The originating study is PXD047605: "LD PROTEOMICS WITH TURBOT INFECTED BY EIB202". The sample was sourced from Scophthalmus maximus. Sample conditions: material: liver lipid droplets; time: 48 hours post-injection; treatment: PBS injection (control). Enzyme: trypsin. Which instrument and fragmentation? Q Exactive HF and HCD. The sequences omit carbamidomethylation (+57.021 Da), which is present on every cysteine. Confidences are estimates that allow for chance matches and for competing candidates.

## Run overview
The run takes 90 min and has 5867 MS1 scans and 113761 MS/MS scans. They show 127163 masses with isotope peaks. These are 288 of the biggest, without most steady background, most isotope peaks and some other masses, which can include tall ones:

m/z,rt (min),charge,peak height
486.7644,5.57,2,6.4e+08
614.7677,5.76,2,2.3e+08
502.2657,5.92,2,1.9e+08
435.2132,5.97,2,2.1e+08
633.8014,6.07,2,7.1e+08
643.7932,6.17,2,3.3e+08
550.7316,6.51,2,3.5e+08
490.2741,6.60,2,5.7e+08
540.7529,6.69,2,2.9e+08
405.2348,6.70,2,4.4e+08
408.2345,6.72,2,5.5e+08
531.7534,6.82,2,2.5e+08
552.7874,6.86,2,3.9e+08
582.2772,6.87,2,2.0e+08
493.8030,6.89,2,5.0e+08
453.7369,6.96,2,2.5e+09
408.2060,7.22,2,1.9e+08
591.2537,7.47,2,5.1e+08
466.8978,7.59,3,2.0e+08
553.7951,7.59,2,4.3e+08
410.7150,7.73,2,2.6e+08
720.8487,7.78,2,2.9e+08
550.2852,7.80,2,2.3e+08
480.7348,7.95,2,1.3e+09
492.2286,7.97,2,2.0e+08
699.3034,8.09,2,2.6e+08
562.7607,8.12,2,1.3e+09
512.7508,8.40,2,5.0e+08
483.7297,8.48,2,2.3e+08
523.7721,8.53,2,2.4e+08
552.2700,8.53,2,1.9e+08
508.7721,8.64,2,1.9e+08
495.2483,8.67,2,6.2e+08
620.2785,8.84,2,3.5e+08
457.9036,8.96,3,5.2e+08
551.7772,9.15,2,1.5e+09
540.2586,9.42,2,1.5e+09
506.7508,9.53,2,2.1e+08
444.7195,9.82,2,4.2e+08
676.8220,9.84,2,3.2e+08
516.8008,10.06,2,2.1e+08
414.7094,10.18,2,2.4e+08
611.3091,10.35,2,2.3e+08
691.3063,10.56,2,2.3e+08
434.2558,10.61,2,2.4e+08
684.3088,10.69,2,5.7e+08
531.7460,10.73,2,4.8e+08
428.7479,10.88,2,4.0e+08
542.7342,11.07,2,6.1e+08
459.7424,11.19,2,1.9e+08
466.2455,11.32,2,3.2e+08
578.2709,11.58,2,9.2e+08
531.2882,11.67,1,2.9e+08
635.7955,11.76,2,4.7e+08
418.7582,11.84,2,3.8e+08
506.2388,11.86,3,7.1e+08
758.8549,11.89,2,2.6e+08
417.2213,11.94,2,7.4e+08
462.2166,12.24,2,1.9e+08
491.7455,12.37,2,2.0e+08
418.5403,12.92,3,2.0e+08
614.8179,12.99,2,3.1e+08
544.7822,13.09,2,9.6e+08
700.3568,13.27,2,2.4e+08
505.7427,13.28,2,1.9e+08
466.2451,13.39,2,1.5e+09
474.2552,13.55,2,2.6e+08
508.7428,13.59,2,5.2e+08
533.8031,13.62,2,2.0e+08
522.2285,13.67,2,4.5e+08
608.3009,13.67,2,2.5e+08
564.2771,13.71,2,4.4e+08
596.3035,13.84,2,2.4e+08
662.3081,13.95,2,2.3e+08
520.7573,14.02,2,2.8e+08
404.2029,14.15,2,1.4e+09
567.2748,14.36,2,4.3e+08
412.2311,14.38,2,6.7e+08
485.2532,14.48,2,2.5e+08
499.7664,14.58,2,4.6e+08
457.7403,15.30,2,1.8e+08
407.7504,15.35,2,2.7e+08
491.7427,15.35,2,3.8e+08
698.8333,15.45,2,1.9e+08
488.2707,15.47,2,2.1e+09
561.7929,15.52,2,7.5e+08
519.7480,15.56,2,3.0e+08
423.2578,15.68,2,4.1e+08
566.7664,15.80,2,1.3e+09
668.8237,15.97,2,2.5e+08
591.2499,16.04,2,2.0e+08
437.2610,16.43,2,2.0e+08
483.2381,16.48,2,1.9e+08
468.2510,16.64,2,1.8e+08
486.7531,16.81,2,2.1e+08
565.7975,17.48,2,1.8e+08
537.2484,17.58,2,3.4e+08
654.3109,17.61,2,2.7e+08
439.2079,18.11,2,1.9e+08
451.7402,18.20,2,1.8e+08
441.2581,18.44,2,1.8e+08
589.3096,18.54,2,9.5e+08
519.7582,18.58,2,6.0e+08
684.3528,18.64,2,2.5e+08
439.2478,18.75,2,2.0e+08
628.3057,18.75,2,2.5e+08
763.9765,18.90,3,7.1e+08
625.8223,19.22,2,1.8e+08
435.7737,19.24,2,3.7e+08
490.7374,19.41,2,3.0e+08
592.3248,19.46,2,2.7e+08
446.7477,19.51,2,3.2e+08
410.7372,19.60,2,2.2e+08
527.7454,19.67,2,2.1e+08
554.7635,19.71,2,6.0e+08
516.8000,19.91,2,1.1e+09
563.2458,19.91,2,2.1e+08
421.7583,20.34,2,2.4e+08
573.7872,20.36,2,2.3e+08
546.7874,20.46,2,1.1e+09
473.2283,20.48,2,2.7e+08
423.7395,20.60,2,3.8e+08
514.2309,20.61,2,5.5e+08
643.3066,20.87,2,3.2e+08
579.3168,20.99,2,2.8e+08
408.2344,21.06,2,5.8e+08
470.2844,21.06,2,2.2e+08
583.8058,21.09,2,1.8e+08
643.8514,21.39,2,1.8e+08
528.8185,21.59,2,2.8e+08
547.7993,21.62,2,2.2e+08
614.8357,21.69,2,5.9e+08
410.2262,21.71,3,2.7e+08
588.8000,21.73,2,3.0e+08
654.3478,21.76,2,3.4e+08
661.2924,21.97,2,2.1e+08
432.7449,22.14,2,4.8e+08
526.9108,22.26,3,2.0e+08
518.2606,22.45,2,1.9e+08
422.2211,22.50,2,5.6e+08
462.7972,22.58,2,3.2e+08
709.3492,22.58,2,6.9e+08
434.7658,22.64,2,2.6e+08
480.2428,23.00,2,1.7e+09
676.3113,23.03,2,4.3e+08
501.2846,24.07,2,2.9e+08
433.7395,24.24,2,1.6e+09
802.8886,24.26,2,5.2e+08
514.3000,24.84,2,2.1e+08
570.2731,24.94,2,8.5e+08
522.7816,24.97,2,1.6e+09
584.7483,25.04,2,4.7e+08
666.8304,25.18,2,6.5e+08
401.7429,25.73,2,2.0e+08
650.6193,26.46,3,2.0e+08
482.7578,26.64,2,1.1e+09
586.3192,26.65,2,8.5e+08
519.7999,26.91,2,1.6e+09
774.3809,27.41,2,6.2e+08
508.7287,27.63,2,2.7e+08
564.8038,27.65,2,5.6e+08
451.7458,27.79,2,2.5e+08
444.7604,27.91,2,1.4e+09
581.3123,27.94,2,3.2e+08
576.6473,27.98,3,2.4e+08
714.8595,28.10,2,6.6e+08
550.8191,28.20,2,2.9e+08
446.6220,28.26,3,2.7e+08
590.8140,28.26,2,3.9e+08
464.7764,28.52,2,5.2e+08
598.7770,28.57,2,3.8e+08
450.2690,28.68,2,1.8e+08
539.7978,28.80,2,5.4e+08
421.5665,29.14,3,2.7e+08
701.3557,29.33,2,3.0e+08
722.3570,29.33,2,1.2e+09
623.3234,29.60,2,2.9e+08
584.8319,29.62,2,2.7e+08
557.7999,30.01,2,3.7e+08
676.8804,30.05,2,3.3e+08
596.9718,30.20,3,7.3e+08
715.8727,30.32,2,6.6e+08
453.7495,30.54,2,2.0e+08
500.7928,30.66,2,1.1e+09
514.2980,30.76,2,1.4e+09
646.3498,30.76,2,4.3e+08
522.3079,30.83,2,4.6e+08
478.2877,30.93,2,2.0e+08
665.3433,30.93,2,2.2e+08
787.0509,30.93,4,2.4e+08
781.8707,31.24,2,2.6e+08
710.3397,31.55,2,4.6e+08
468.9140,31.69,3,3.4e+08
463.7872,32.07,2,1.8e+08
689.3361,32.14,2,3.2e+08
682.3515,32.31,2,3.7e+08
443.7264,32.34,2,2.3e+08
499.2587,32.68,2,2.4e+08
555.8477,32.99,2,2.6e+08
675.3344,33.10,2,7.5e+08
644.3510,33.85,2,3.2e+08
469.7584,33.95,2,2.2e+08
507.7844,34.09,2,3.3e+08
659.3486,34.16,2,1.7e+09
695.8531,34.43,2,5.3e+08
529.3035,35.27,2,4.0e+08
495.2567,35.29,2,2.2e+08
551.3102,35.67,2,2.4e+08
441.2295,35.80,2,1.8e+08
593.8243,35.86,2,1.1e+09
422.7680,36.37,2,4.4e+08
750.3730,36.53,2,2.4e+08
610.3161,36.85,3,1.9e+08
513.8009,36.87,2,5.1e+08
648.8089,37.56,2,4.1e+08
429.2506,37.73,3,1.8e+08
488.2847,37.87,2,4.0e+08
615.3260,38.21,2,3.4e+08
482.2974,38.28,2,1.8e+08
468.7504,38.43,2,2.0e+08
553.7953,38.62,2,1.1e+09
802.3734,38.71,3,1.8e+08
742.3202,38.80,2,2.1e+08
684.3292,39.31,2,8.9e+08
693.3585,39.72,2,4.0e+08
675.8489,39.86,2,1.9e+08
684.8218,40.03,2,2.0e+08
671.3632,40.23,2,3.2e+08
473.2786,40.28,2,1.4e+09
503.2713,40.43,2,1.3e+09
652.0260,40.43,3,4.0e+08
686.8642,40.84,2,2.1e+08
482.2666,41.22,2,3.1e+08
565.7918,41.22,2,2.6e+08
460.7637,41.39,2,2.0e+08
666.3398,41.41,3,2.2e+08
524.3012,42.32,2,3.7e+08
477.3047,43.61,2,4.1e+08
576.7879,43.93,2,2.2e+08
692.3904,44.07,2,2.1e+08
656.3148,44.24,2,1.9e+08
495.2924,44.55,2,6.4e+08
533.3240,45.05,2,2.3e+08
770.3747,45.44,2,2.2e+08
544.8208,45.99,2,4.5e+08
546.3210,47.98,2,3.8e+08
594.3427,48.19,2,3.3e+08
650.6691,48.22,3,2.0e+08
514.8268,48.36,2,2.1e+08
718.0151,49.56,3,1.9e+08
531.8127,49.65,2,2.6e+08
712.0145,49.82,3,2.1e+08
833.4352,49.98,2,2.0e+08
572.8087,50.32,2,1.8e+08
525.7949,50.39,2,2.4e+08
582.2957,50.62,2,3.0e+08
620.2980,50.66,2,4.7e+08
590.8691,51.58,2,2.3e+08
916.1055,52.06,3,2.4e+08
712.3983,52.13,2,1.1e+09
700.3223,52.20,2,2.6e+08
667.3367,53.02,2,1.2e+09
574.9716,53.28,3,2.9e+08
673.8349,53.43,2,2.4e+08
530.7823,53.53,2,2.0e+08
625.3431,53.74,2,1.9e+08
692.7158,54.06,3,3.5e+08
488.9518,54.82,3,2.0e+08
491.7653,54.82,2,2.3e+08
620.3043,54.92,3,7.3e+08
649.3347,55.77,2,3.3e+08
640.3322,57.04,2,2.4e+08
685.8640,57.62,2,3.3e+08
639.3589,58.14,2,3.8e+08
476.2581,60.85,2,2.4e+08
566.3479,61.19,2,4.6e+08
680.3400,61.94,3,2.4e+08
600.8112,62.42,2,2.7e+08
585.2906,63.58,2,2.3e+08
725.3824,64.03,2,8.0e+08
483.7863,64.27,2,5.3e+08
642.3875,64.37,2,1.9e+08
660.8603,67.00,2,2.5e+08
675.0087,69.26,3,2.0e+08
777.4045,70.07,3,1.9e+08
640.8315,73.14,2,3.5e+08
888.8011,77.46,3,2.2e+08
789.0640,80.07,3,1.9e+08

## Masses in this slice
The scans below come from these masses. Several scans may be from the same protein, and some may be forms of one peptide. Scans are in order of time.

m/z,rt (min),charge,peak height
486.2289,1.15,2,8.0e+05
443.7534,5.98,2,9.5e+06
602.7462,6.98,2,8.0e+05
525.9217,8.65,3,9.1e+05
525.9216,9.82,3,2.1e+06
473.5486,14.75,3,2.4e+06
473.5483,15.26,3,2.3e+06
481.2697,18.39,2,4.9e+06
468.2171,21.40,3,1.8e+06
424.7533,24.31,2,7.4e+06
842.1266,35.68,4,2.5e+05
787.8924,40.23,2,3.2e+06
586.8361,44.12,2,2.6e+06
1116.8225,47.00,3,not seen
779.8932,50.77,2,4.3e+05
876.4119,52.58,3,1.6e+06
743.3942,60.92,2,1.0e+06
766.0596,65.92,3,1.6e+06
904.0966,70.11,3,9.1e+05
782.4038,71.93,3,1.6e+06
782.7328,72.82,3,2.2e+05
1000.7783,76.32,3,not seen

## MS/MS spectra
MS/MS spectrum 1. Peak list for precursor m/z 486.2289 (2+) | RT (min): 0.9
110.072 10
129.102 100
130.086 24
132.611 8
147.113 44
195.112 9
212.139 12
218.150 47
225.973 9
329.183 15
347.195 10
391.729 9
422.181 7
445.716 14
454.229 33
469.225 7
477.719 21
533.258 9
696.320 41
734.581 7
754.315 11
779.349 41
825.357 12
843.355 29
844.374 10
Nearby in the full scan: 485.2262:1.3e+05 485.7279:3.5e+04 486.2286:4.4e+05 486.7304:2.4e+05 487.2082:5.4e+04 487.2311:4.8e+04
Match: KM(+15.99)YADEAK [high]
Fragment annotation: y1-H2O (129.102) | y2 (218.150) | y1 (147.113) | y6 (696.320) | precursor-CH4SO 2+ (454.229) | y7 (843.355) | y1-NH3 (130.086) | precursor-NH3 2+ (477.719) | y3-H2O (329.183) | b7 (825.357) | b2-CH4SO (212.139) | b6 (754.315) | y3 (347.195) | y5 (533.258) | y7 2+ (422.181)

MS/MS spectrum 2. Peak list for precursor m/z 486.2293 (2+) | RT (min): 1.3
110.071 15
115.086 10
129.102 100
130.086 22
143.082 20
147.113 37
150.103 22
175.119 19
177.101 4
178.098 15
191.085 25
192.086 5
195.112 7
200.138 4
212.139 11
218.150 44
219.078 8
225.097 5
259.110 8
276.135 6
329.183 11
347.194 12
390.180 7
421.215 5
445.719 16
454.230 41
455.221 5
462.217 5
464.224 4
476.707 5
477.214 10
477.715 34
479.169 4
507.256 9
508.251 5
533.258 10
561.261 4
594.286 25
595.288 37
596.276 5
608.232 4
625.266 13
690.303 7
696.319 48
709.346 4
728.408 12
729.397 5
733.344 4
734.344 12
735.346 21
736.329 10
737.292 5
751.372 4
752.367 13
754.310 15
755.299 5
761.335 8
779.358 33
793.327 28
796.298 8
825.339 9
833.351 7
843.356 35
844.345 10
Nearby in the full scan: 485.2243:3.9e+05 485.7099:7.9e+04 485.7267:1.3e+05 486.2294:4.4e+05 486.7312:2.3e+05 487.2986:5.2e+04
The same precursor as scan 1 and at about the same time. Shared peaks include scan 1's b6, b7, y1, y2, y3, y5, y6 and y7.
Match: KM(+15.99)YADEAK [high]
Fragment annotation: y1-H2O (129.102) | y6 (696.319) | y2 (218.150) | precursor-CH4SO 2+ (454.230) | y1 (147.113) | y7 (843.356) | precursor-NH3 2+ (477.715) | y7-CH4SO (779.358) | y1-NH3 (130.086) | b6 (754.310) | b5 (625.266) | y3 (347.194) | b2-CH4SO (212.139) | y3-H2O (329.183) | y5 (533.258) | b7 (825.339) | b2-NH3 (259.110) | b2 (276.135) | y4 (462.217) | y2-H2O (200.138) | b5-NH3 (608.232)

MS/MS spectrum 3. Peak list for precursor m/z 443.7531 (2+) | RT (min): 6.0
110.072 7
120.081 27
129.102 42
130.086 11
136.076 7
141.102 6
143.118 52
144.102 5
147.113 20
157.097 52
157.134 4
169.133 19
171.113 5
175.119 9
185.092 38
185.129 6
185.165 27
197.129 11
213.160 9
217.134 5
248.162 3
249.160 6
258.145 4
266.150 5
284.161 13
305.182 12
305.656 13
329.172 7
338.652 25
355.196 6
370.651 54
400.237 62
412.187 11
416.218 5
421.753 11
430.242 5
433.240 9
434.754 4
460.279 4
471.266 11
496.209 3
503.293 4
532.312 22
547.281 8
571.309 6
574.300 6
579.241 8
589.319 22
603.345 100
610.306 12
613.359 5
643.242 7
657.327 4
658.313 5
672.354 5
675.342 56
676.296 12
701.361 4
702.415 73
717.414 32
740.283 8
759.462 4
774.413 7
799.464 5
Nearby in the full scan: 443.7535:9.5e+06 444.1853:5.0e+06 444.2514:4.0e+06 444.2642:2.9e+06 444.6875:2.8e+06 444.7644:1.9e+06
Match: SPVAVQGTK [high]
Fragment annotation: y6 (603.345) | y7 (702.415) | y8 2+ (400.237) | internal VA-CO (143.118) | a2 (157.097) | y1-H2O (129.102) | b2 (185.092) | y5 (532.312) | y1 (147.113) | internal PV-CO (169.133) | b3 (284.161) | y3 (305.182) | y1-NH3 (130.086) | internal PV (197.129) | y4 (433.240) | b4 (355.196) | b3-H2O (266.150) | y8 (799.464) | internal VA (171.113) | y4-NH3 (416.218) | y5-NH3 2+ (258.145) | y2 (248.162)

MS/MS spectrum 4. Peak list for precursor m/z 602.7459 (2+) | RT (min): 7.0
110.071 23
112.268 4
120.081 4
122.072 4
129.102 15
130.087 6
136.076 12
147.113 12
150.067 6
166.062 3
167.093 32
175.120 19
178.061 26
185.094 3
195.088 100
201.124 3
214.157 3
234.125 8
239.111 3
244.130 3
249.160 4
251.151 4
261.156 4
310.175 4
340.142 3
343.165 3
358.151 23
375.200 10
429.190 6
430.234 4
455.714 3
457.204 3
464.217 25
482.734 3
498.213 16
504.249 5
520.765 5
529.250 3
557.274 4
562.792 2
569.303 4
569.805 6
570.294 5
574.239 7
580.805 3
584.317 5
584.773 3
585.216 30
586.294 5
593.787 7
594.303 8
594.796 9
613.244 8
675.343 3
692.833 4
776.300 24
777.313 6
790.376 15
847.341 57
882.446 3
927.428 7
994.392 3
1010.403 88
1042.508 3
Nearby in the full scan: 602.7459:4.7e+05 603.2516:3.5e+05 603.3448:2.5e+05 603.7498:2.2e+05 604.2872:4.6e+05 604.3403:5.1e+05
Match: GHYAYDCYR [high]
Fragment annotation: b2 (195.088) | y7 (1010.403) | y6 (847.341) | a2 (167.093) | y5 (776.300) | b3 (358.151) | H immonium (110.071) | y1 (175.120) | y3 (498.213) | Y immonium (136.076) | y4 (613.244) | y8 2+ (574.239) | b4 (429.190) | b3-H2O (340.142)

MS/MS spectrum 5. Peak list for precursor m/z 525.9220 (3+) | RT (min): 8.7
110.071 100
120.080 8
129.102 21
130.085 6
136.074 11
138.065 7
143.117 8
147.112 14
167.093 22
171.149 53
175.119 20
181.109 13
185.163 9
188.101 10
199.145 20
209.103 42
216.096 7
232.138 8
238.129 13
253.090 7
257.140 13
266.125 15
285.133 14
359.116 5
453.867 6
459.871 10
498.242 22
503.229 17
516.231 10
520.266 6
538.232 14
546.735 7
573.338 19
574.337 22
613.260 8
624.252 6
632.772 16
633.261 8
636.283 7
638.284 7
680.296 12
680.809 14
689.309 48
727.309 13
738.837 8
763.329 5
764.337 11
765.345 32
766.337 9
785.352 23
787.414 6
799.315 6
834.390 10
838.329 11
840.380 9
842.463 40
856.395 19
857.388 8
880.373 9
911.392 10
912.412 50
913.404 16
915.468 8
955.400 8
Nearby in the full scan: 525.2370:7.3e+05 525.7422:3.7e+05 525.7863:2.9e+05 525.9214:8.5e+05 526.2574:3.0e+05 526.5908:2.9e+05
Match: VVLGDHDINN(+0.98)HEGR [fairly high]; or VVLGDHDIN(+0.98)NHEGR [very low]
The peaks do not settle the modification site.
Fragment annotation under the best match: H immonium (110.071) | a2 (171.149) | y12 2+ (689.309) | y4 (498.242) | y1 (175.119) | b2 (199.145) | y11 2+ (632.772) | y9-NH3 2+ (538.232) | y12-NH3 2+ (680.809) | y6 (727.309) | y12-H2O 2+ (680.296) | y12 3+ (459.871) | y7 (840.380) | y5 (613.260) | y2 (232.138) | y13 2+ (738.837) | y9 2+ (546.735) | y11-NH3 2+ (624.252)

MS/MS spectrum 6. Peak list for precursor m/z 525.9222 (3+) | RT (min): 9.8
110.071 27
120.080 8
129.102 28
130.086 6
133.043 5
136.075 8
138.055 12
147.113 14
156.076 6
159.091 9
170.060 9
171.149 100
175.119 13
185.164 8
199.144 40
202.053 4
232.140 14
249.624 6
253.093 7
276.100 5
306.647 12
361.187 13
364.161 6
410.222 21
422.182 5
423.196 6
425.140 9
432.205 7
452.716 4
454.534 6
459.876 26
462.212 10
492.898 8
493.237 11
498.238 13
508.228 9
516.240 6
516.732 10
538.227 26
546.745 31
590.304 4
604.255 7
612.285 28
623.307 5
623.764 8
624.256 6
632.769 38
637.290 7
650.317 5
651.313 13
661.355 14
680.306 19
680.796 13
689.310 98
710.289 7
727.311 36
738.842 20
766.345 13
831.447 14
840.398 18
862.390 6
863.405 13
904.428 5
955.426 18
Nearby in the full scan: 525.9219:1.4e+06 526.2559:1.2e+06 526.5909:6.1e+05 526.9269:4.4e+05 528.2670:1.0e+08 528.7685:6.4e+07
Same precursor as scan 5. A modification may sit on another residue here, which would move the fragments between the two sites. Shared peaks include scan 5's y4, y6, y7, y9 2+, y11 2+, y12 2+, y12 3+ and y13 2+.
Match: VVLGDHDIN(+0.98)NHEGR [high]
Fragment annotation: a2 (171.149) | y12 2+ (689.310) | b2 (199.144) | y11 2+ (632.769) | y6 (727.311) | y9 2+ (546.745) | y5 (612.285) | H immonium (110.071) | y12 3+ (459.876) | y9-NH3 2+ (538.227) | y13 2+ (738.842) | y12-H2O 2+ (680.306) | y8 (955.426) | y7 (840.398) | b8-H2O (831.447) | y2 (232.140) | y12-NH3 2+ (680.796) | y1 (175.119) | y4 (498.238) | y3 (361.187) | y5 2+ (306.647) | y13 3+ isotope (493.237) | internal GDHD (425.140) | y13 3+ (492.898) | y11-H2O 2+ (623.764) | y10 2+ (604.255) | y6-NH3 (710.289) | internal DH (253.093) | y4 2+ (249.624) | internal LGDH (423.196) | y6 2+ (364.161) | y11-NH3 2+ (624.256) | y11 3+ (422.182)

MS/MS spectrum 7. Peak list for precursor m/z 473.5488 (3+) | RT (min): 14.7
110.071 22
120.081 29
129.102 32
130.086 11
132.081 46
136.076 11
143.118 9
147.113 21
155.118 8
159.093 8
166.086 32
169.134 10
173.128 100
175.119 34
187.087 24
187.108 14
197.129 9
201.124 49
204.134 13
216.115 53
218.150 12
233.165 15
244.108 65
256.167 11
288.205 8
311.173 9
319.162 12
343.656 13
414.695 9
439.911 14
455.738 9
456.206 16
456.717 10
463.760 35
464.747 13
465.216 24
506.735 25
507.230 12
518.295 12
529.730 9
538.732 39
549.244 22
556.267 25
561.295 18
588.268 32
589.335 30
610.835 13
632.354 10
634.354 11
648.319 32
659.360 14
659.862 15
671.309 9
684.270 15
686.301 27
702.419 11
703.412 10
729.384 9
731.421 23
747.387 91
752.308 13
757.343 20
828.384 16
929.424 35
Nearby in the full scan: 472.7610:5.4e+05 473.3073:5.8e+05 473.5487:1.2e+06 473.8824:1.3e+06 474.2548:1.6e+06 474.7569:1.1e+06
Match: GWVM(+15.99)TAAHCVDR [high]
Fragment annotation: b2 (244.108) | a2 (216.115) | y9 2+ (538.732) | y8 (929.424) | y1 (175.119) | y10 2+ (588.268) | y5 (686.301) | y10-CH4SO 2+ (556.267) | y9-CH4SO 2+ (506.735) | y8 2+ (465.216) | H immonium (110.071) | y4 (549.244) | y6 (757.343) | y7 (828.384) | y8-H2O 2+ (456.206) | y5 2+ (343.656) | y7 2+ (414.695) | y9-H2O 2+ (529.730) | W immonium (159.093)

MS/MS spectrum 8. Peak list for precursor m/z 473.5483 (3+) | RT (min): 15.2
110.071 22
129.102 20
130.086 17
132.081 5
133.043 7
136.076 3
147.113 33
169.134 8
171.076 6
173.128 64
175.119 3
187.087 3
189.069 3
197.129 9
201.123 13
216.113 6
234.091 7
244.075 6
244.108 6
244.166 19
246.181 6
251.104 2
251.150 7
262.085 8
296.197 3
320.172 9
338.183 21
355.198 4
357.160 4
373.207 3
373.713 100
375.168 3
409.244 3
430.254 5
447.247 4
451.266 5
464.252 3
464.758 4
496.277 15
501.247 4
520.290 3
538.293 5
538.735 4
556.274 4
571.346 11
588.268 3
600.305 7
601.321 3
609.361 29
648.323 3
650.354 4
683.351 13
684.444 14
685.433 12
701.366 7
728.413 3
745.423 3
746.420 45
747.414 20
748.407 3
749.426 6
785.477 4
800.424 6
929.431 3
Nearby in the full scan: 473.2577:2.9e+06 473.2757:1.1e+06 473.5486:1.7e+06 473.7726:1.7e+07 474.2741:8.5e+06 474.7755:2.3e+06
The same precursor as scan 7. Shared peaks include that scan's b2, y1, y8, y9 2+ and y10 2+.
Match: GWVM(+15.99)TAAHCVDR [low]
Fragment annotation: H immonium (110.071) | C(cam) immonium (133.043) | b2 (244.108) | a2 (216.113) | y10-CH4SO 2+ (556.274) | y9 2+ (538.735) | y10 2+ (588.268) | y8 (929.431) | y1 (175.119)
Apparently also in the isolation window: SIHLSYVK [z=2] - y1 (147.113) | b2 (201.123) | y2 (246.181) | b3 (338.183) | y3 (409.244) | b4 (451.266) | y4 (496.277) | y5 (609.361) | b6 (701.366) | y6 (746.420)

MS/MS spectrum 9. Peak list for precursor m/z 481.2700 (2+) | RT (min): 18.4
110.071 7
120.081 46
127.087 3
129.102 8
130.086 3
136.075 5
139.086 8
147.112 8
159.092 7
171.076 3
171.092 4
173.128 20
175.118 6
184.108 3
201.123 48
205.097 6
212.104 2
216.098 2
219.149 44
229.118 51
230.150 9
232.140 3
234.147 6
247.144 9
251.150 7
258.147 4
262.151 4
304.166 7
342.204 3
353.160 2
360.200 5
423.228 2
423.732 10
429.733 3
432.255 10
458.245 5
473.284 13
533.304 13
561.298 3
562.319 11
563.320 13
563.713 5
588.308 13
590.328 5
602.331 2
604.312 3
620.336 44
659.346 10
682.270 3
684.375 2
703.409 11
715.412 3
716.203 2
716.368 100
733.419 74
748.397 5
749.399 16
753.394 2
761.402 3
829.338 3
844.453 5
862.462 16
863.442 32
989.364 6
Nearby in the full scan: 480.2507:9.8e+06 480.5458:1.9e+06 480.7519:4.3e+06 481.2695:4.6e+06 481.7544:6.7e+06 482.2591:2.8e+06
Match: VELSTGLSR [high]
Fragment annotation: y7 (733.419) | b2 (229.118) | a2 (201.123) | y6 (620.336) | y8 (862.462) | y5 (533.304) | y4 (432.255) | y1 (175.118) | y8-H2O (844.453) | y5-H2O 2+ (258.147) | y2 (262.151) | b3 (342.204) | y7-H2O (715.412) | y6-H2O (602.331)
Apparently also in the isolation window: VFGADIQGR [z=2] - y2 (232.140) | b2 (247.144) | b3 (304.166) | y3 (360.200) | y4 (473.284) | y5 (588.308) | y6 (659.346) | y7 (716.368)

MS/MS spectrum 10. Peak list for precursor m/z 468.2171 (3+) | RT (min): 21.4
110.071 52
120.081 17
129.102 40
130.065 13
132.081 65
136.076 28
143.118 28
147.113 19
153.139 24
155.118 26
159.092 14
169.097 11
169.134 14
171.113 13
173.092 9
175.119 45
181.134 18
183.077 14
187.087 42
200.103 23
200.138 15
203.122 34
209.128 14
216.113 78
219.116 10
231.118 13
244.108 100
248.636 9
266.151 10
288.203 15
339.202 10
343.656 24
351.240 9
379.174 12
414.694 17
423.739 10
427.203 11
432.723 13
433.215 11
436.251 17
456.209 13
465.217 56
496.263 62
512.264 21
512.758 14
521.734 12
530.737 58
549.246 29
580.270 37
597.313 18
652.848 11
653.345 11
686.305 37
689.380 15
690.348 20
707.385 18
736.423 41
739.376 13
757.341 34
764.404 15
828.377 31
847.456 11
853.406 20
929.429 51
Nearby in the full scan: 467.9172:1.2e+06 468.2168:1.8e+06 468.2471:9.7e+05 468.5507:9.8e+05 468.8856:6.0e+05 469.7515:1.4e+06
Relative to scan 7, this peptide measures about 16.00 Da lighter. Shared peaks include that scan's y4, y5, y5 2+, y6, y7, y7 2+, y8 and y8 2+. Shifted by that mass, divided by the ion's charge: that scan's y9 2+ to 530.737, y10 2+ to 580.270.
Match: GWVMTAAHCVDR [high]
Fragment annotation: b2 (244.108) | a2 (216.113) | y9 2+ (530.737) | y8 2+ (465.217) | H immonium (110.071) | y8 (929.429) | y1 (175.119) | y10 2+ (580.270) | y5 (686.305) | internal VM-CO (203.122) | y6 (757.341) | y7 (828.377) | y4 (549.246) | y5 2+ (343.656) | y7 2+ (414.694) | W immonium (159.092) | b4-H2O (456.209) | internal VM (231.118) | y9-H2O 2+ (521.734) | y6 2+ (379.174) | internal TA (173.092)

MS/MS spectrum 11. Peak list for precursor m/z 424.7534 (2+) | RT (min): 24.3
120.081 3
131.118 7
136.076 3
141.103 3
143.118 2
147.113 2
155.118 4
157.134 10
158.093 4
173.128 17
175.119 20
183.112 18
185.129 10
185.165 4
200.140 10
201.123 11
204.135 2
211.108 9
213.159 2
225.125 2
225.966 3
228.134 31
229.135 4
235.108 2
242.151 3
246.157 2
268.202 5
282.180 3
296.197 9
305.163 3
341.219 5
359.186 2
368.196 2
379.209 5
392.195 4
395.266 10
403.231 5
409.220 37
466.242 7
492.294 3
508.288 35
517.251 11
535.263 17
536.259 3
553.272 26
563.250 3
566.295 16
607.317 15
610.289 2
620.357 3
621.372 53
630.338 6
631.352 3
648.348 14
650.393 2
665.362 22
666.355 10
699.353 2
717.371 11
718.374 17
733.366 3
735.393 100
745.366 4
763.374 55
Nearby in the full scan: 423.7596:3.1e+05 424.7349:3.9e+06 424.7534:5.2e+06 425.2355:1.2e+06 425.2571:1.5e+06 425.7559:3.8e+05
Match: INLVYAR [fairly high]
Fragment annotation: y5 (621.372) | y3 (409.220) | y4 (508.288) | b2 (228.134) | y1 (175.119) | a2 (200.140) | b2-NH3 (211.108) | b3 (341.219) | b2 isotope (229.135) | y3-NH3 (392.195) | y1-NH3 (158.093) | Y immonium (136.076) | y2 (246.157)

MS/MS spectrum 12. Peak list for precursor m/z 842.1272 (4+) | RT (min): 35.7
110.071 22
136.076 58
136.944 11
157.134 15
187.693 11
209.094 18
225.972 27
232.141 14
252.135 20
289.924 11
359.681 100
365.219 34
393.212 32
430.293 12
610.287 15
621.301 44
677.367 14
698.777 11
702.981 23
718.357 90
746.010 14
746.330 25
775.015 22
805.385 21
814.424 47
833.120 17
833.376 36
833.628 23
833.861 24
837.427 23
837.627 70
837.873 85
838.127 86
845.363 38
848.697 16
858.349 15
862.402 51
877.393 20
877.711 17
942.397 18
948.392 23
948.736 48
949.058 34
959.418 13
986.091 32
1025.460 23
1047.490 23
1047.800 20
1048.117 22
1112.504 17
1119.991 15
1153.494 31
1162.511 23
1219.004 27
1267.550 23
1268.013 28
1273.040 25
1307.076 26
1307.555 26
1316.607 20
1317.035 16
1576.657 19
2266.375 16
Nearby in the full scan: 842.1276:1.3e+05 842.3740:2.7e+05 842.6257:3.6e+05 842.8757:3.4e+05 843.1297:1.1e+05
Match: QPALLGDHPPEYGGGYHGYDESYGSPPYEGR [fairly high]
Fragment annotation: y6 2+ (359.681) | y6 (718.357) | precursor-NH3 4+ isotope (838.127) | precursor-NH3 4+ (837.873) | precursor-H2O 4+ (837.627) | Y immonium (136.076) | y8 (862.402) | b8-H2O (814.424) | y5 (621.301) | y23 3+ (845.363) | y27 3+ (986.091) | b4-NH3 (393.212) | y22 2+ (1219.004) | y9 (1025.460) | y23 2+ (1267.550) | b22-NH3 2+ (1162.511) | y26 3+ (948.392) | H immonium (110.071) | y7 (805.385) | y14 (1576.657) | b2-NH3 (209.094) | y10 (1112.504) | b7-H2O (677.367) | y2 (232.141)

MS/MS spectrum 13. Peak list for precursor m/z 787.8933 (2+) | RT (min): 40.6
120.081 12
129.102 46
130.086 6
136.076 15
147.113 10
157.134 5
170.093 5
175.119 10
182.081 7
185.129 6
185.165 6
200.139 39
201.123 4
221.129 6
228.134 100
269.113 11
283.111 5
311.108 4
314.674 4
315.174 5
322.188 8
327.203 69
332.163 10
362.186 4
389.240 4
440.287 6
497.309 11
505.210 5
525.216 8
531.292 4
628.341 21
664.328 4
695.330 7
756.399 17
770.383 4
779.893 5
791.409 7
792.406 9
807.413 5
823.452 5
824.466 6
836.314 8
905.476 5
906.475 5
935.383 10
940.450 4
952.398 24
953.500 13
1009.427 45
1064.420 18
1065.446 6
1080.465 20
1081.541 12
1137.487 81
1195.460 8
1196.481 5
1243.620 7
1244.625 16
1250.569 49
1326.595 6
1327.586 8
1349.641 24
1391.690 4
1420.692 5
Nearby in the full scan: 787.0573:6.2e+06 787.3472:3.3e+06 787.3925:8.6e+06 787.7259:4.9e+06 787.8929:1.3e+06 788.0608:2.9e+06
Match: IAM(+15.99)YQETFSVIEK [fairly high]
Fragment annotation: y1-H2O (129.102) | Y immonium (136.076) | F immonium (120.081) | y1 (147.113) | b3 (332.163) | y10 (1243.620) | b2 (185.129) | y1-NH3 (130.086) | a2 (157.134) | y7 (823.452) | y3 (389.240)

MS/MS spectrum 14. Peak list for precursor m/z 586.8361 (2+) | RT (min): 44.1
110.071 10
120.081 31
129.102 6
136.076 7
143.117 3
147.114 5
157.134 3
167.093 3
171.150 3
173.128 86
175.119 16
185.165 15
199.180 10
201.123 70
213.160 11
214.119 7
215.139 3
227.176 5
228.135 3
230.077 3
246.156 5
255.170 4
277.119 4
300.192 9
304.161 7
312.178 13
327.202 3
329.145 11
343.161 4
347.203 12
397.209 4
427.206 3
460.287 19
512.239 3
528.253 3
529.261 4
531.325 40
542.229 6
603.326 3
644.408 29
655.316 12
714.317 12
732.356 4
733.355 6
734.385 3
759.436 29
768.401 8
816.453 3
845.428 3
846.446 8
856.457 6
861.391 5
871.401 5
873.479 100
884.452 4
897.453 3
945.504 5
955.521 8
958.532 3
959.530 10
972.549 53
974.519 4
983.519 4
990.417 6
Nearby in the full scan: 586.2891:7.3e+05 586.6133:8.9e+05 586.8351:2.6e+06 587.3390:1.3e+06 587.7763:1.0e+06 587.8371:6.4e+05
Match: SLVNDLALTAR [high]
Fragment annotation: y8 (873.479) | a2 (173.128) | b2 (201.123) | y9 (972.549) | y5 (531.325) | y7 (759.436) | y6 (644.408) | y4 (460.287) | y1 (175.119) | internal LV-CO (185.165) | y3 (347.203) | internal LV (213.160) | internal VND (329.145) | b3 (300.192) | y9-NH3 (955.521) | internal VN (214.119) | y8-NH3 (856.457) | y2 (246.156) | b4-NH3 (397.209) | b5 (529.261) | internal NDL (343.161) | internal LVN (327.202) | b5-NH3 (512.239) | internal ND (230.077) | internal LT (215.139)

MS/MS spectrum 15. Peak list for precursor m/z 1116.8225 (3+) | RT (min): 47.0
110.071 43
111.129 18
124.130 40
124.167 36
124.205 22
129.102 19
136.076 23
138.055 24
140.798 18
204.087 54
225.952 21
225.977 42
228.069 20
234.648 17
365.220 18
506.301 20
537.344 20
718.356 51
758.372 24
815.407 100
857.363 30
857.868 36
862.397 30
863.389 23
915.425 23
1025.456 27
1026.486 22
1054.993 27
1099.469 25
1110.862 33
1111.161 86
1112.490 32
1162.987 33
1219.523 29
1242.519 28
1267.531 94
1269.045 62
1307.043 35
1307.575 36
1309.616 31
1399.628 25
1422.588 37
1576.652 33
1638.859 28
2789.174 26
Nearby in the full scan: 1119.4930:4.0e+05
Against scan 12, the neutral mass is about 17.03 Da lighter. Shared peaks include that scan's y6, y8, y9, y10, y14 and y23 2+.
Match: (-17.03)-QPALLGDHPPEYGGGYHGYDESYGSPPYEGR [fairly high]
Fragment annotation: b8 (815.407) | y23 2+ (1267.531) | precursor-NH3 3+ (1111.161) | y6 (718.356) | H immonium (110.071) | y15 2+ isotope (857.868) | b25-H2O 2+ (1307.043) | y14 (1576.652) | y10 (1112.490) | y8 (862.397) | y15 2+ (857.363) | y9 (1025.456) | b18 2+ (915.425) | Y immonium (136.076) | b5 (506.301)

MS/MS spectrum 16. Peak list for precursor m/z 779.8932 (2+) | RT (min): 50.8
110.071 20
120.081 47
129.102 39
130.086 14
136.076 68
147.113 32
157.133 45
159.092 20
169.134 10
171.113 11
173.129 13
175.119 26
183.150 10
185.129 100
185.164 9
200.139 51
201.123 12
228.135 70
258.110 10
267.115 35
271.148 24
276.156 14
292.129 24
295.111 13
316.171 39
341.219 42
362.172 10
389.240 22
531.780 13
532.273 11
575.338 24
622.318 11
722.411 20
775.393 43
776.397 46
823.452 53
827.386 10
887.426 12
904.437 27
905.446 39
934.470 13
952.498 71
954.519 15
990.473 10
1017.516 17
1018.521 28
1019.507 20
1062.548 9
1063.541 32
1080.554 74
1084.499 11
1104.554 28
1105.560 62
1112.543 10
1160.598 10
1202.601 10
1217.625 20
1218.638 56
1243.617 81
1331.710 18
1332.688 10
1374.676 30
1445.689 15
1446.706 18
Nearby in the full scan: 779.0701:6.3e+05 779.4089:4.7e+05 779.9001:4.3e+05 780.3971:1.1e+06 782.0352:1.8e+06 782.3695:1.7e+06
Against scan 13, the neutral mass is about 16.00 Da lighter. Shared peaks include scan 13's b2, y1, y3, y7 and y10. Shifted by that mass: scan 13's b3 to 316.171.
Match: IAMYQETFSVIEK [high]
Fragment annotation: b2 (185.129) | y10 (1243.617) | y9 (1080.554) | y8 (952.498) | Y immonium (136.076) | y7 (823.452) | F immonium (120.081) | a2 (157.133) | b3 (316.171) | y1-H2O (129.102) | internal MY-CO (267.115) | y1 (147.113) | y9-NH3 (1063.541) | y11 (1374.676) | y5 (575.338) | internal YQ (292.129) | y3 (389.240) | y6 (722.411) | y12 (1445.689) | y2 (276.156) | y1-NH3 (130.086) | y8-H2O (934.470) | y9-H2O 2+ (531.780) | internal MY (295.111) | y9-NH3 2+ (532.273) | y10 2+ (622.318) | internal QE (258.110) | y9-H2O (1062.548)

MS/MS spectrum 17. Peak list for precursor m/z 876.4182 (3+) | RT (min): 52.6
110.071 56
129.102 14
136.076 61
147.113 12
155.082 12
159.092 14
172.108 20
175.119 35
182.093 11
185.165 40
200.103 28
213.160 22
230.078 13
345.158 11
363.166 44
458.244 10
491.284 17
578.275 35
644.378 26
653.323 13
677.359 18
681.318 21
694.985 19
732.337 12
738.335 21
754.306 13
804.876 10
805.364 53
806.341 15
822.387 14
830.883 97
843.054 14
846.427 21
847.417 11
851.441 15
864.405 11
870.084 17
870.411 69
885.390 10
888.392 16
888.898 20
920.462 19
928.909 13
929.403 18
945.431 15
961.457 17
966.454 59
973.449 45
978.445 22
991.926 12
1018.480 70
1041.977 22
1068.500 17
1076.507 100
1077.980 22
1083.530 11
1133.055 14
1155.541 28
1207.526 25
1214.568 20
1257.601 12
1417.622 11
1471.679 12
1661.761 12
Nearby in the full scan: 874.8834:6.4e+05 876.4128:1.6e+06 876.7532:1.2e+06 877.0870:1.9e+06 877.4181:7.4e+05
Match: QAYLPVVSHNTCSSYGWWGSTVK [high]
Fragment annotation: y19 2+ (1076.507) | precursor-H2O 3+ (870.411) | Y immonium (136.076) | H immonium (110.071) | b3 (363.166) | b2 (200.103) | y17 2+ (978.445) | y7-NH3 (846.427) | y21 2+ (1214.568) | a2 (172.108) | y8 (920.462) | y16 2+ isotope (929.403) | y6 (677.359) | y5 (491.284) | y1-H2O (129.102) | y20 2+ (1133.055) | W immonium (159.092) | y16 2+ (928.909) | y11 (1257.601) | y1 (147.113) | y12 (1417.622) | y9 (1083.530) | b2-H2O (182.093) | b3-H2O (345.158) | b4-H2O (458.244) | y15 2+ (885.390)

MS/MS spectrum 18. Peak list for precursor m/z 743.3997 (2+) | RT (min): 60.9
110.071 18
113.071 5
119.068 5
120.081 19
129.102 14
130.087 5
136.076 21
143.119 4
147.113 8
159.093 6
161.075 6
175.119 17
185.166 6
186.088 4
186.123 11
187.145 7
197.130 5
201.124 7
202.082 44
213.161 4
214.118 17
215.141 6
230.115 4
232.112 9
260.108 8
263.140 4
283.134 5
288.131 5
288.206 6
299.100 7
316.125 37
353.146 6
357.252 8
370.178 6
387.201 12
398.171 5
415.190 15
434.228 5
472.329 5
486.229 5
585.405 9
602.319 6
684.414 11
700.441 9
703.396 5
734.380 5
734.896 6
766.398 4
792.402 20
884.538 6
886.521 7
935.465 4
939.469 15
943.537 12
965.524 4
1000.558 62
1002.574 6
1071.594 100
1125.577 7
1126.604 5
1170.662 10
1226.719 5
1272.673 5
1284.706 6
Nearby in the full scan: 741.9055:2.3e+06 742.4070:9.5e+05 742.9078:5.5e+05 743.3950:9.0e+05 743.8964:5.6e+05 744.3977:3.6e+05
Match: SNNVAGGWDIALLR [fairly high]
Fragment annotation: y10 (1071.594) | y9 (1000.558) | b2 (202.082) | b3 (316.125) | y1 (175.119) | internal NV (214.118) | b4 (415.190) | a4 (387.201) | y8 (943.537) | internal NV-CO (186.123) | y11 (1170.662) | y5 (585.405) | y6 (700.441) | b3-NH3 (299.100) | y7 (886.521) | y2 (288.206) | y12 (1284.706) | W immonium (159.093) | b4-NH3 (398.171) | b5 (486.229) | a3 (288.131) | y4 (472.329) | internal AGG (186.088)

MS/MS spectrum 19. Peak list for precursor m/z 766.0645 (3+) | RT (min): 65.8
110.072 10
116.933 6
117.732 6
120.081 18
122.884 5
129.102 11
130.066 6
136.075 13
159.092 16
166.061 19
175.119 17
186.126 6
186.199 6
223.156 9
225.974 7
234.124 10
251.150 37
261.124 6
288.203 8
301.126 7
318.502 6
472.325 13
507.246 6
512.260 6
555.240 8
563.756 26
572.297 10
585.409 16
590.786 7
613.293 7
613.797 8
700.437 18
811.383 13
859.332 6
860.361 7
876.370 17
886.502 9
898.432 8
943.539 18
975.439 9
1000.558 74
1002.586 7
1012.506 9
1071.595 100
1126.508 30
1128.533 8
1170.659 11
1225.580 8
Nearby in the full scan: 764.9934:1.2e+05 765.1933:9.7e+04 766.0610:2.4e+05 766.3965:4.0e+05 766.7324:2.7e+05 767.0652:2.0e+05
Relative to scan 18, this peptide measures about 810.39 Da heavier. Recurring here: scan 18's y2, y4, y5, y6, y8, y9, y10 and y11. Moved by the same mass: that scan's b3 to 1126.508 (b9 here), b4 to 1225.580 (b10 here).
Match: IHPYWNSNNVAGGWDIALLR [fairly high]
Fragment annotation: y10 (1071.595) | y9 (1000.558) | b2 (251.150) | b9 (1126.508) | b9 2+ (563.756) | y6 (700.437) | y8 (943.539) | y1 (175.119) | y5 (585.409) | W immonium (159.092) | b6 (811.383) | Y immonium (136.075) | y4 (472.325) | y11 (1170.659) | H immonium (110.072) | a2 (223.156) | b10 (1225.580) | b9-NH3 2+ (555.240) | b7 (898.432) | y2 (288.203) | b10 2+ isotope (613.797) | b10 2+ (613.293) | internal PY (261.124)

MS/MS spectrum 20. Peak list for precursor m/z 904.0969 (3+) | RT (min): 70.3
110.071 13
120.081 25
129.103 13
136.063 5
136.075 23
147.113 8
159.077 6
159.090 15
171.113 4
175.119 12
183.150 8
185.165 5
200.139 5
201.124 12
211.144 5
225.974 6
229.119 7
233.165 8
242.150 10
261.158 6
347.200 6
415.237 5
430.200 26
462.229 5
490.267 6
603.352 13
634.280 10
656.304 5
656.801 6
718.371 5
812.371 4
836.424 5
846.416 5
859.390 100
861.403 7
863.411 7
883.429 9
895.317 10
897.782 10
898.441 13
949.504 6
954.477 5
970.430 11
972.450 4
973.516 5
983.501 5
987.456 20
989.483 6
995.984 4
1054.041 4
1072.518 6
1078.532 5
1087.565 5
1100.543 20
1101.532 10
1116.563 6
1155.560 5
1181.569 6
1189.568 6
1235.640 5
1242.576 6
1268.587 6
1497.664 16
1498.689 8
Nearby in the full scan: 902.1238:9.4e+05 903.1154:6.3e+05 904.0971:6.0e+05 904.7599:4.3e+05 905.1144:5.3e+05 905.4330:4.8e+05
Match: IFTAGIDLM(+15.99)DM(+15.99)AADILQPQGDDTAR [high]
Fragment annotation: y8 (859.390) | y8 2+ (430.200) | F immonium (120.081) | y9 (987.456) | y10 (1100.543) | b14 (1497.664) | b6 (603.352) | y1 (175.119) | internal ID-CO (201.124) | y9-NH3 (970.430) | y6 (634.280) | internal LQ (242.150) | a2 (233.165) | internal ID (229.119) | y12-NH3 2+ isotope (656.801) | y3 (347.200) | b2 (261.158) | b5 (490.267) | y12-NH3 2+ (656.304) | b7 (718.371) | b4-H2O (415.237) | y4 (462.229) | internal GI (171.113)

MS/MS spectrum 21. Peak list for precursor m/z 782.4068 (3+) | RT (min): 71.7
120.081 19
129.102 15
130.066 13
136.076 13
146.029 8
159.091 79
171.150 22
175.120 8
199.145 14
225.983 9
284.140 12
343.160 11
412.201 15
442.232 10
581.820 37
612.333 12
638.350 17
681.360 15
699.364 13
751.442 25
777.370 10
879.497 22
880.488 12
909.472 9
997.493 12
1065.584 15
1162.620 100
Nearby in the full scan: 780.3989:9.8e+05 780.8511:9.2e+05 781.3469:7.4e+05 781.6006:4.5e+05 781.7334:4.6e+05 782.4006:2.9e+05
Match: VVGGEVASPNSWPWQISLQYK [high]
Fragment annotation: y9 (1162.620) | W immonium (159.091) | y9 2+ (581.820) | y6 (751.442) | a2 (171.150) | y7 (879.497) | y5 (638.350) | y1-H2O (129.102) | b8-H2O (681.360) | y8 (1065.584) | internal PWQ (412.201) | b2 (199.145) | Y immonium (136.076) | b8 (699.364) | internal WP (284.140) | b11 (997.493) | b7 (612.333) | internal VGGE (343.160) | b5 (442.232)

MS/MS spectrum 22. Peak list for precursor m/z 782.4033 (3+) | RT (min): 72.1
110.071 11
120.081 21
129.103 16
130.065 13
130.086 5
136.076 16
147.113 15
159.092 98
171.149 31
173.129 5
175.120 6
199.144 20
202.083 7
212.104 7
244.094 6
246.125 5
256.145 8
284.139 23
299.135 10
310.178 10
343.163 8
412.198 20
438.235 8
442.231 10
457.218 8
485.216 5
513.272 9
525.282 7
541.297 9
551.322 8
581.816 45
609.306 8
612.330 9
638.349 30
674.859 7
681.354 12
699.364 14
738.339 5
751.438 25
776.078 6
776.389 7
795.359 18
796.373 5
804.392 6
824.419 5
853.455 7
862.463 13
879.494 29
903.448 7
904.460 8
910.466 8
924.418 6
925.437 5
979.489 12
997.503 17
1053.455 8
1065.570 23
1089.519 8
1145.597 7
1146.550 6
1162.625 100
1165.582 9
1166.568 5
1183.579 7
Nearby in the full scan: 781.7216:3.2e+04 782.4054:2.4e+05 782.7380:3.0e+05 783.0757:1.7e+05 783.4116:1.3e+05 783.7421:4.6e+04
Same precursor as scan 21 and at about the same time. Shared peaks include scan 21's b8, b11, y5, y6, y7, y8, y9 and y9 2+.
Match: VVGGEVASPNSWPWQISLQYK [high]
Fragment annotation: y9 (1162.625) | W immonium (159.092) | y9 2+ (581.816) | a2 (171.149) | y5 (638.349) | y7 (879.494) | y6 (751.438) | y8 (1065.570) | internal WP (284.139) | b2 (199.144) | internal PWQ (412.198) | b11 (997.503) | y1-H2O (129.103) | Y immonium (136.076) | y1 (147.113) | b8 (699.364) | y7-NH3 (862.463) | b11-H2O (979.489) | b8-H2O (681.354) | y2 (310.178) | internal SPN (299.135) | b5 (442.231) | b7 (612.330) | b12-H2O (1165.582) | b6 (541.297) | internal WP-CO (256.145) | internal VGGE (343.163) | y3 (438.235) | b10 (910.466) | y4 (551.322) | precursor-H2O 3+ (776.389) | y9-NH3 (1145.597) | y10 2+ (674.859) | internal PN (212.104) | internal PWQI (525.282) | internal NS (202.083) | b12 (1183.579) | internal GGE (244.094) | y1-NH3 (130.086) | internal PNSW (485.216) | b12-NH3 (1166.568)

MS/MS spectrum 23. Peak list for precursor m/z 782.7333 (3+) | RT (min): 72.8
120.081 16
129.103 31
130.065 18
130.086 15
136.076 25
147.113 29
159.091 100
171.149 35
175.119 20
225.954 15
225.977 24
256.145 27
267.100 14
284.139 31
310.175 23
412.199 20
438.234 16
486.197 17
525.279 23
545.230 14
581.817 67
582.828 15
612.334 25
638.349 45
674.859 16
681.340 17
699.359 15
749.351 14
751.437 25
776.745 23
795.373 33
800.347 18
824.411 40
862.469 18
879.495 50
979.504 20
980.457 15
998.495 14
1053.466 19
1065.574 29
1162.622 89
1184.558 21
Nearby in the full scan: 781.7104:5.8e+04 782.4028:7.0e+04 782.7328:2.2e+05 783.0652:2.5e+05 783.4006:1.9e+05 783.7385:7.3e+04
Relative to scan 21, this peptide measures about 0.98 Da heavier. Recurring here: that scan's b7, b8, y5, y6, y7, y8, y9 and y9 2+. Shifted by that mass: scan 21's b11 to 998.495.
Match: VVGGEVASPN(+0.98)SWPWQISLQYK [fairly high]
Fragment annotation: W immonium (159.091) | y9 (1162.622) | y9 2+ (581.817) | y7 (879.495) | y5 (638.349) | y13 2+ (824.411) | a2 (171.149) | y1-H2O (129.103) | internal WP (284.139) | y1 (147.113) | y8 (1065.574) | internal WP-CO (256.145) | b7 (612.334) | y6 (751.437) | Y immonium (136.076) | internal PWQI (525.279) | y2 (310.175) | b12 (1184.558) | internal PWQ (412.199) | y7-NH3 (862.469) | internal PN(+0.98)SW (486.197) | y10 2+ (674.859) | y3 (438.234) | b11-H2O (980.457) | y1-NH3 (130.086) | b8 (699.359) | b11 (998.495)

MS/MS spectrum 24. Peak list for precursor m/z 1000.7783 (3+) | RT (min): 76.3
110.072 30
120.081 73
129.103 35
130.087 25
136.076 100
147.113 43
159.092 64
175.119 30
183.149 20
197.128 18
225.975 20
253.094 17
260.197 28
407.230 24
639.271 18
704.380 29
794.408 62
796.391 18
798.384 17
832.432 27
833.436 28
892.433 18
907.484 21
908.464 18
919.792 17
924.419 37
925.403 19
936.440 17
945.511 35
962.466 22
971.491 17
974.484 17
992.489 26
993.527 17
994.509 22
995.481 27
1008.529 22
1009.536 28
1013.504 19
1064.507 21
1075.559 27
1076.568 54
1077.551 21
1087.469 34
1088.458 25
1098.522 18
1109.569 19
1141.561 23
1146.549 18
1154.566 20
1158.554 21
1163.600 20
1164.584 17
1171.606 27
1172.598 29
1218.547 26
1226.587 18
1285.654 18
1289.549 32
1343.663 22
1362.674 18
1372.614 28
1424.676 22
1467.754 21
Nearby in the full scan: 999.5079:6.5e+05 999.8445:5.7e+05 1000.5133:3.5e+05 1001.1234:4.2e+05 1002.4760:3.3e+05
Match: DHSVAEGLDYMATWNM(+15.99)SMLQTDDLIK [fairly high]
Fragment annotation: Y immonium (136.076) | W immonium (159.092) | y9 (1076.568) | y1 (147.113) | y1-H2O (129.103) | b10 (1087.469) | b12 (1289.549) | H immonium (110.072) | y6 (704.380) | y7 isotope (833.436) | y2 (260.197) | y7 (832.432) | y1-NH3 (130.087) | y12 (1424.676) | y10 (1163.600) | b6 (639.271) | b2 (253.094)
Apparently also in the isolation window: THYIIGYNLPSYEYLYTLGDQYALK [z=3] - y7 (794.408) | y8 (907.484) | b9 (1075.559) | y10 (1171.606)

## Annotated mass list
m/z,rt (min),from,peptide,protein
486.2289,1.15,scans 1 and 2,KM(+15.99)YADEAK,"Delta(3,5)-Delta(2,4)-dienoyl-CoA isomerase, mitochondrial (A0A6A4SD96)"
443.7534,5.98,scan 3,SPVAVQGTK,"Delta(3,5)-Delta(2,4)-dienoyl-CoA isomerase, mitochondrial (A0A6A4SD96)"
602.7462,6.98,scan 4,GHYAYDCYR,"Delta(3,5)-Delta(2,4)-dienoyl-CoA isomerase, mitochondrial (A0A6A4SD96)"
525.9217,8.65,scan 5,VVLGDHDINN(+0.98)HEGR (site uncertain),pancreatic elastase (A0A8D3CD21)
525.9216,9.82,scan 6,VVLGDHDIN(+0.98)NHEGR,pancreatic elastase (A0A8D3CD21)
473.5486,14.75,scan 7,GWVM(+15.99)TAAHCVDR,pancreatic elastase (A0A8D3CD21)
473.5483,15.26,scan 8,GWVM(+15.99)TAAHCVDR (uncertain),"pancreatic elastase (A0A8D3CD21), if the peptide is right"
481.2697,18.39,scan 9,VELSTGLSR,"Delta(3,5)-Delta(2,4)-dienoyl-CoA isomerase, mitochondrial (A0A6A4SD96)"
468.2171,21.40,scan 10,GWVMTAAHCVDR,pancreatic elastase (A0A8D3CD21)
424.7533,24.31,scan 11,INLVYAR,"Delta(3,5)-Delta(2,4)-dienoyl-CoA isomerase, mitochondrial (A0A6A4SD96)"
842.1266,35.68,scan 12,QPALLGDHPPEYGGGYHGYDESYGSPPYEGR,"Delta(3,5)-Delta(2,4)-dienoyl-CoA isomerase, mitochondrial (A0A6A4SD96)"
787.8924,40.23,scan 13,IAM(+15.99)YQETFSVIEK,"Delta(3,5)-Delta(2,4)-dienoyl-CoA isomerase, mitochondrial (A0A6A4SD96)"
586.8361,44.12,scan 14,SLVNDLALTAR,"Delta(3,5)-Delta(2,4)-dienoyl-CoA isomerase, mitochondrial (A0A6A4SD96)"
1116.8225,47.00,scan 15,(-17.03)-QPALLGDHPPEYGGGYHGYDESYGSPPYEGR,"Delta(3,5)-Delta(2,4)-dienoyl-CoA isomerase, mitochondrial (A0A6A4SD96)"
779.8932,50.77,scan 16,IAMYQETFSVIEK,"Delta(3,5)-Delta(2,4)-dienoyl-CoA isomerase, mitochondrial (A0A6A4SD96)"
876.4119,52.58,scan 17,QAYLPVVSHNTCSSYGWWGSTVK,pancreatic elastase (A0A8D3CD21)
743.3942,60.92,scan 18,SNNVAGGWDIALLR,pancreatic elastase (A0A8D3CD21)
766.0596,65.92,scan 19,IHPYWNSNNVAGGWDIALLR,pancreatic elastase (A0A8D3CD21)
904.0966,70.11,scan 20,IFTAGIDLM(+15.99)DM(+15.99)AADILQPQGDDTAR,"Delta(3,5)-Delta(2,4)-dienoyl-CoA isomerase, mitochondrial (A0A6A4SD96)"
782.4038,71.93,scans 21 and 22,VVGGEVASPNSWPWQISLQYK,pancreatic elastase (A0A8D3CD21)
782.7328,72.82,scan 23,VVGGEVASPN(+0.98)SWPWQISLQYK,pancreatic elastase (A0A8D3CD21)
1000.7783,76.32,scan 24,DHSVAEGLDYMATWNM(+15.99)SMLQTDDLIK,"Delta(3,5)-Delta(2,4)-dienoyl-CoA isomerase, mitochondrial (A0A6A4SD96)"

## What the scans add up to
- Scans 1, 2, 3, 4, 9, 11, 12, 13, 14, 15, 16, 20 and 24: 10 peptides of Delta(3,5)-Delta(2,4)-dienoyl-CoA isomerase, mitochondrial (F2P81_016969, A0A6A4SD96). These scans cover residues 109-117, 141-149, 532-562, 1098-1122, 1131-1143, 1205-1223 and 1253-1294 of its 1313 residues.
- Scans 5, 6, 7, 10, 17, 18, 19, 21, 22 and 23: 6 peptides of pancreatic elastase (LOC118309980, A0A8D3CD21). These scans cover residues 34-54, 71-82, 88-101, 112-131 and 180-202 of its 292 residues. Scan 8 may belong here too.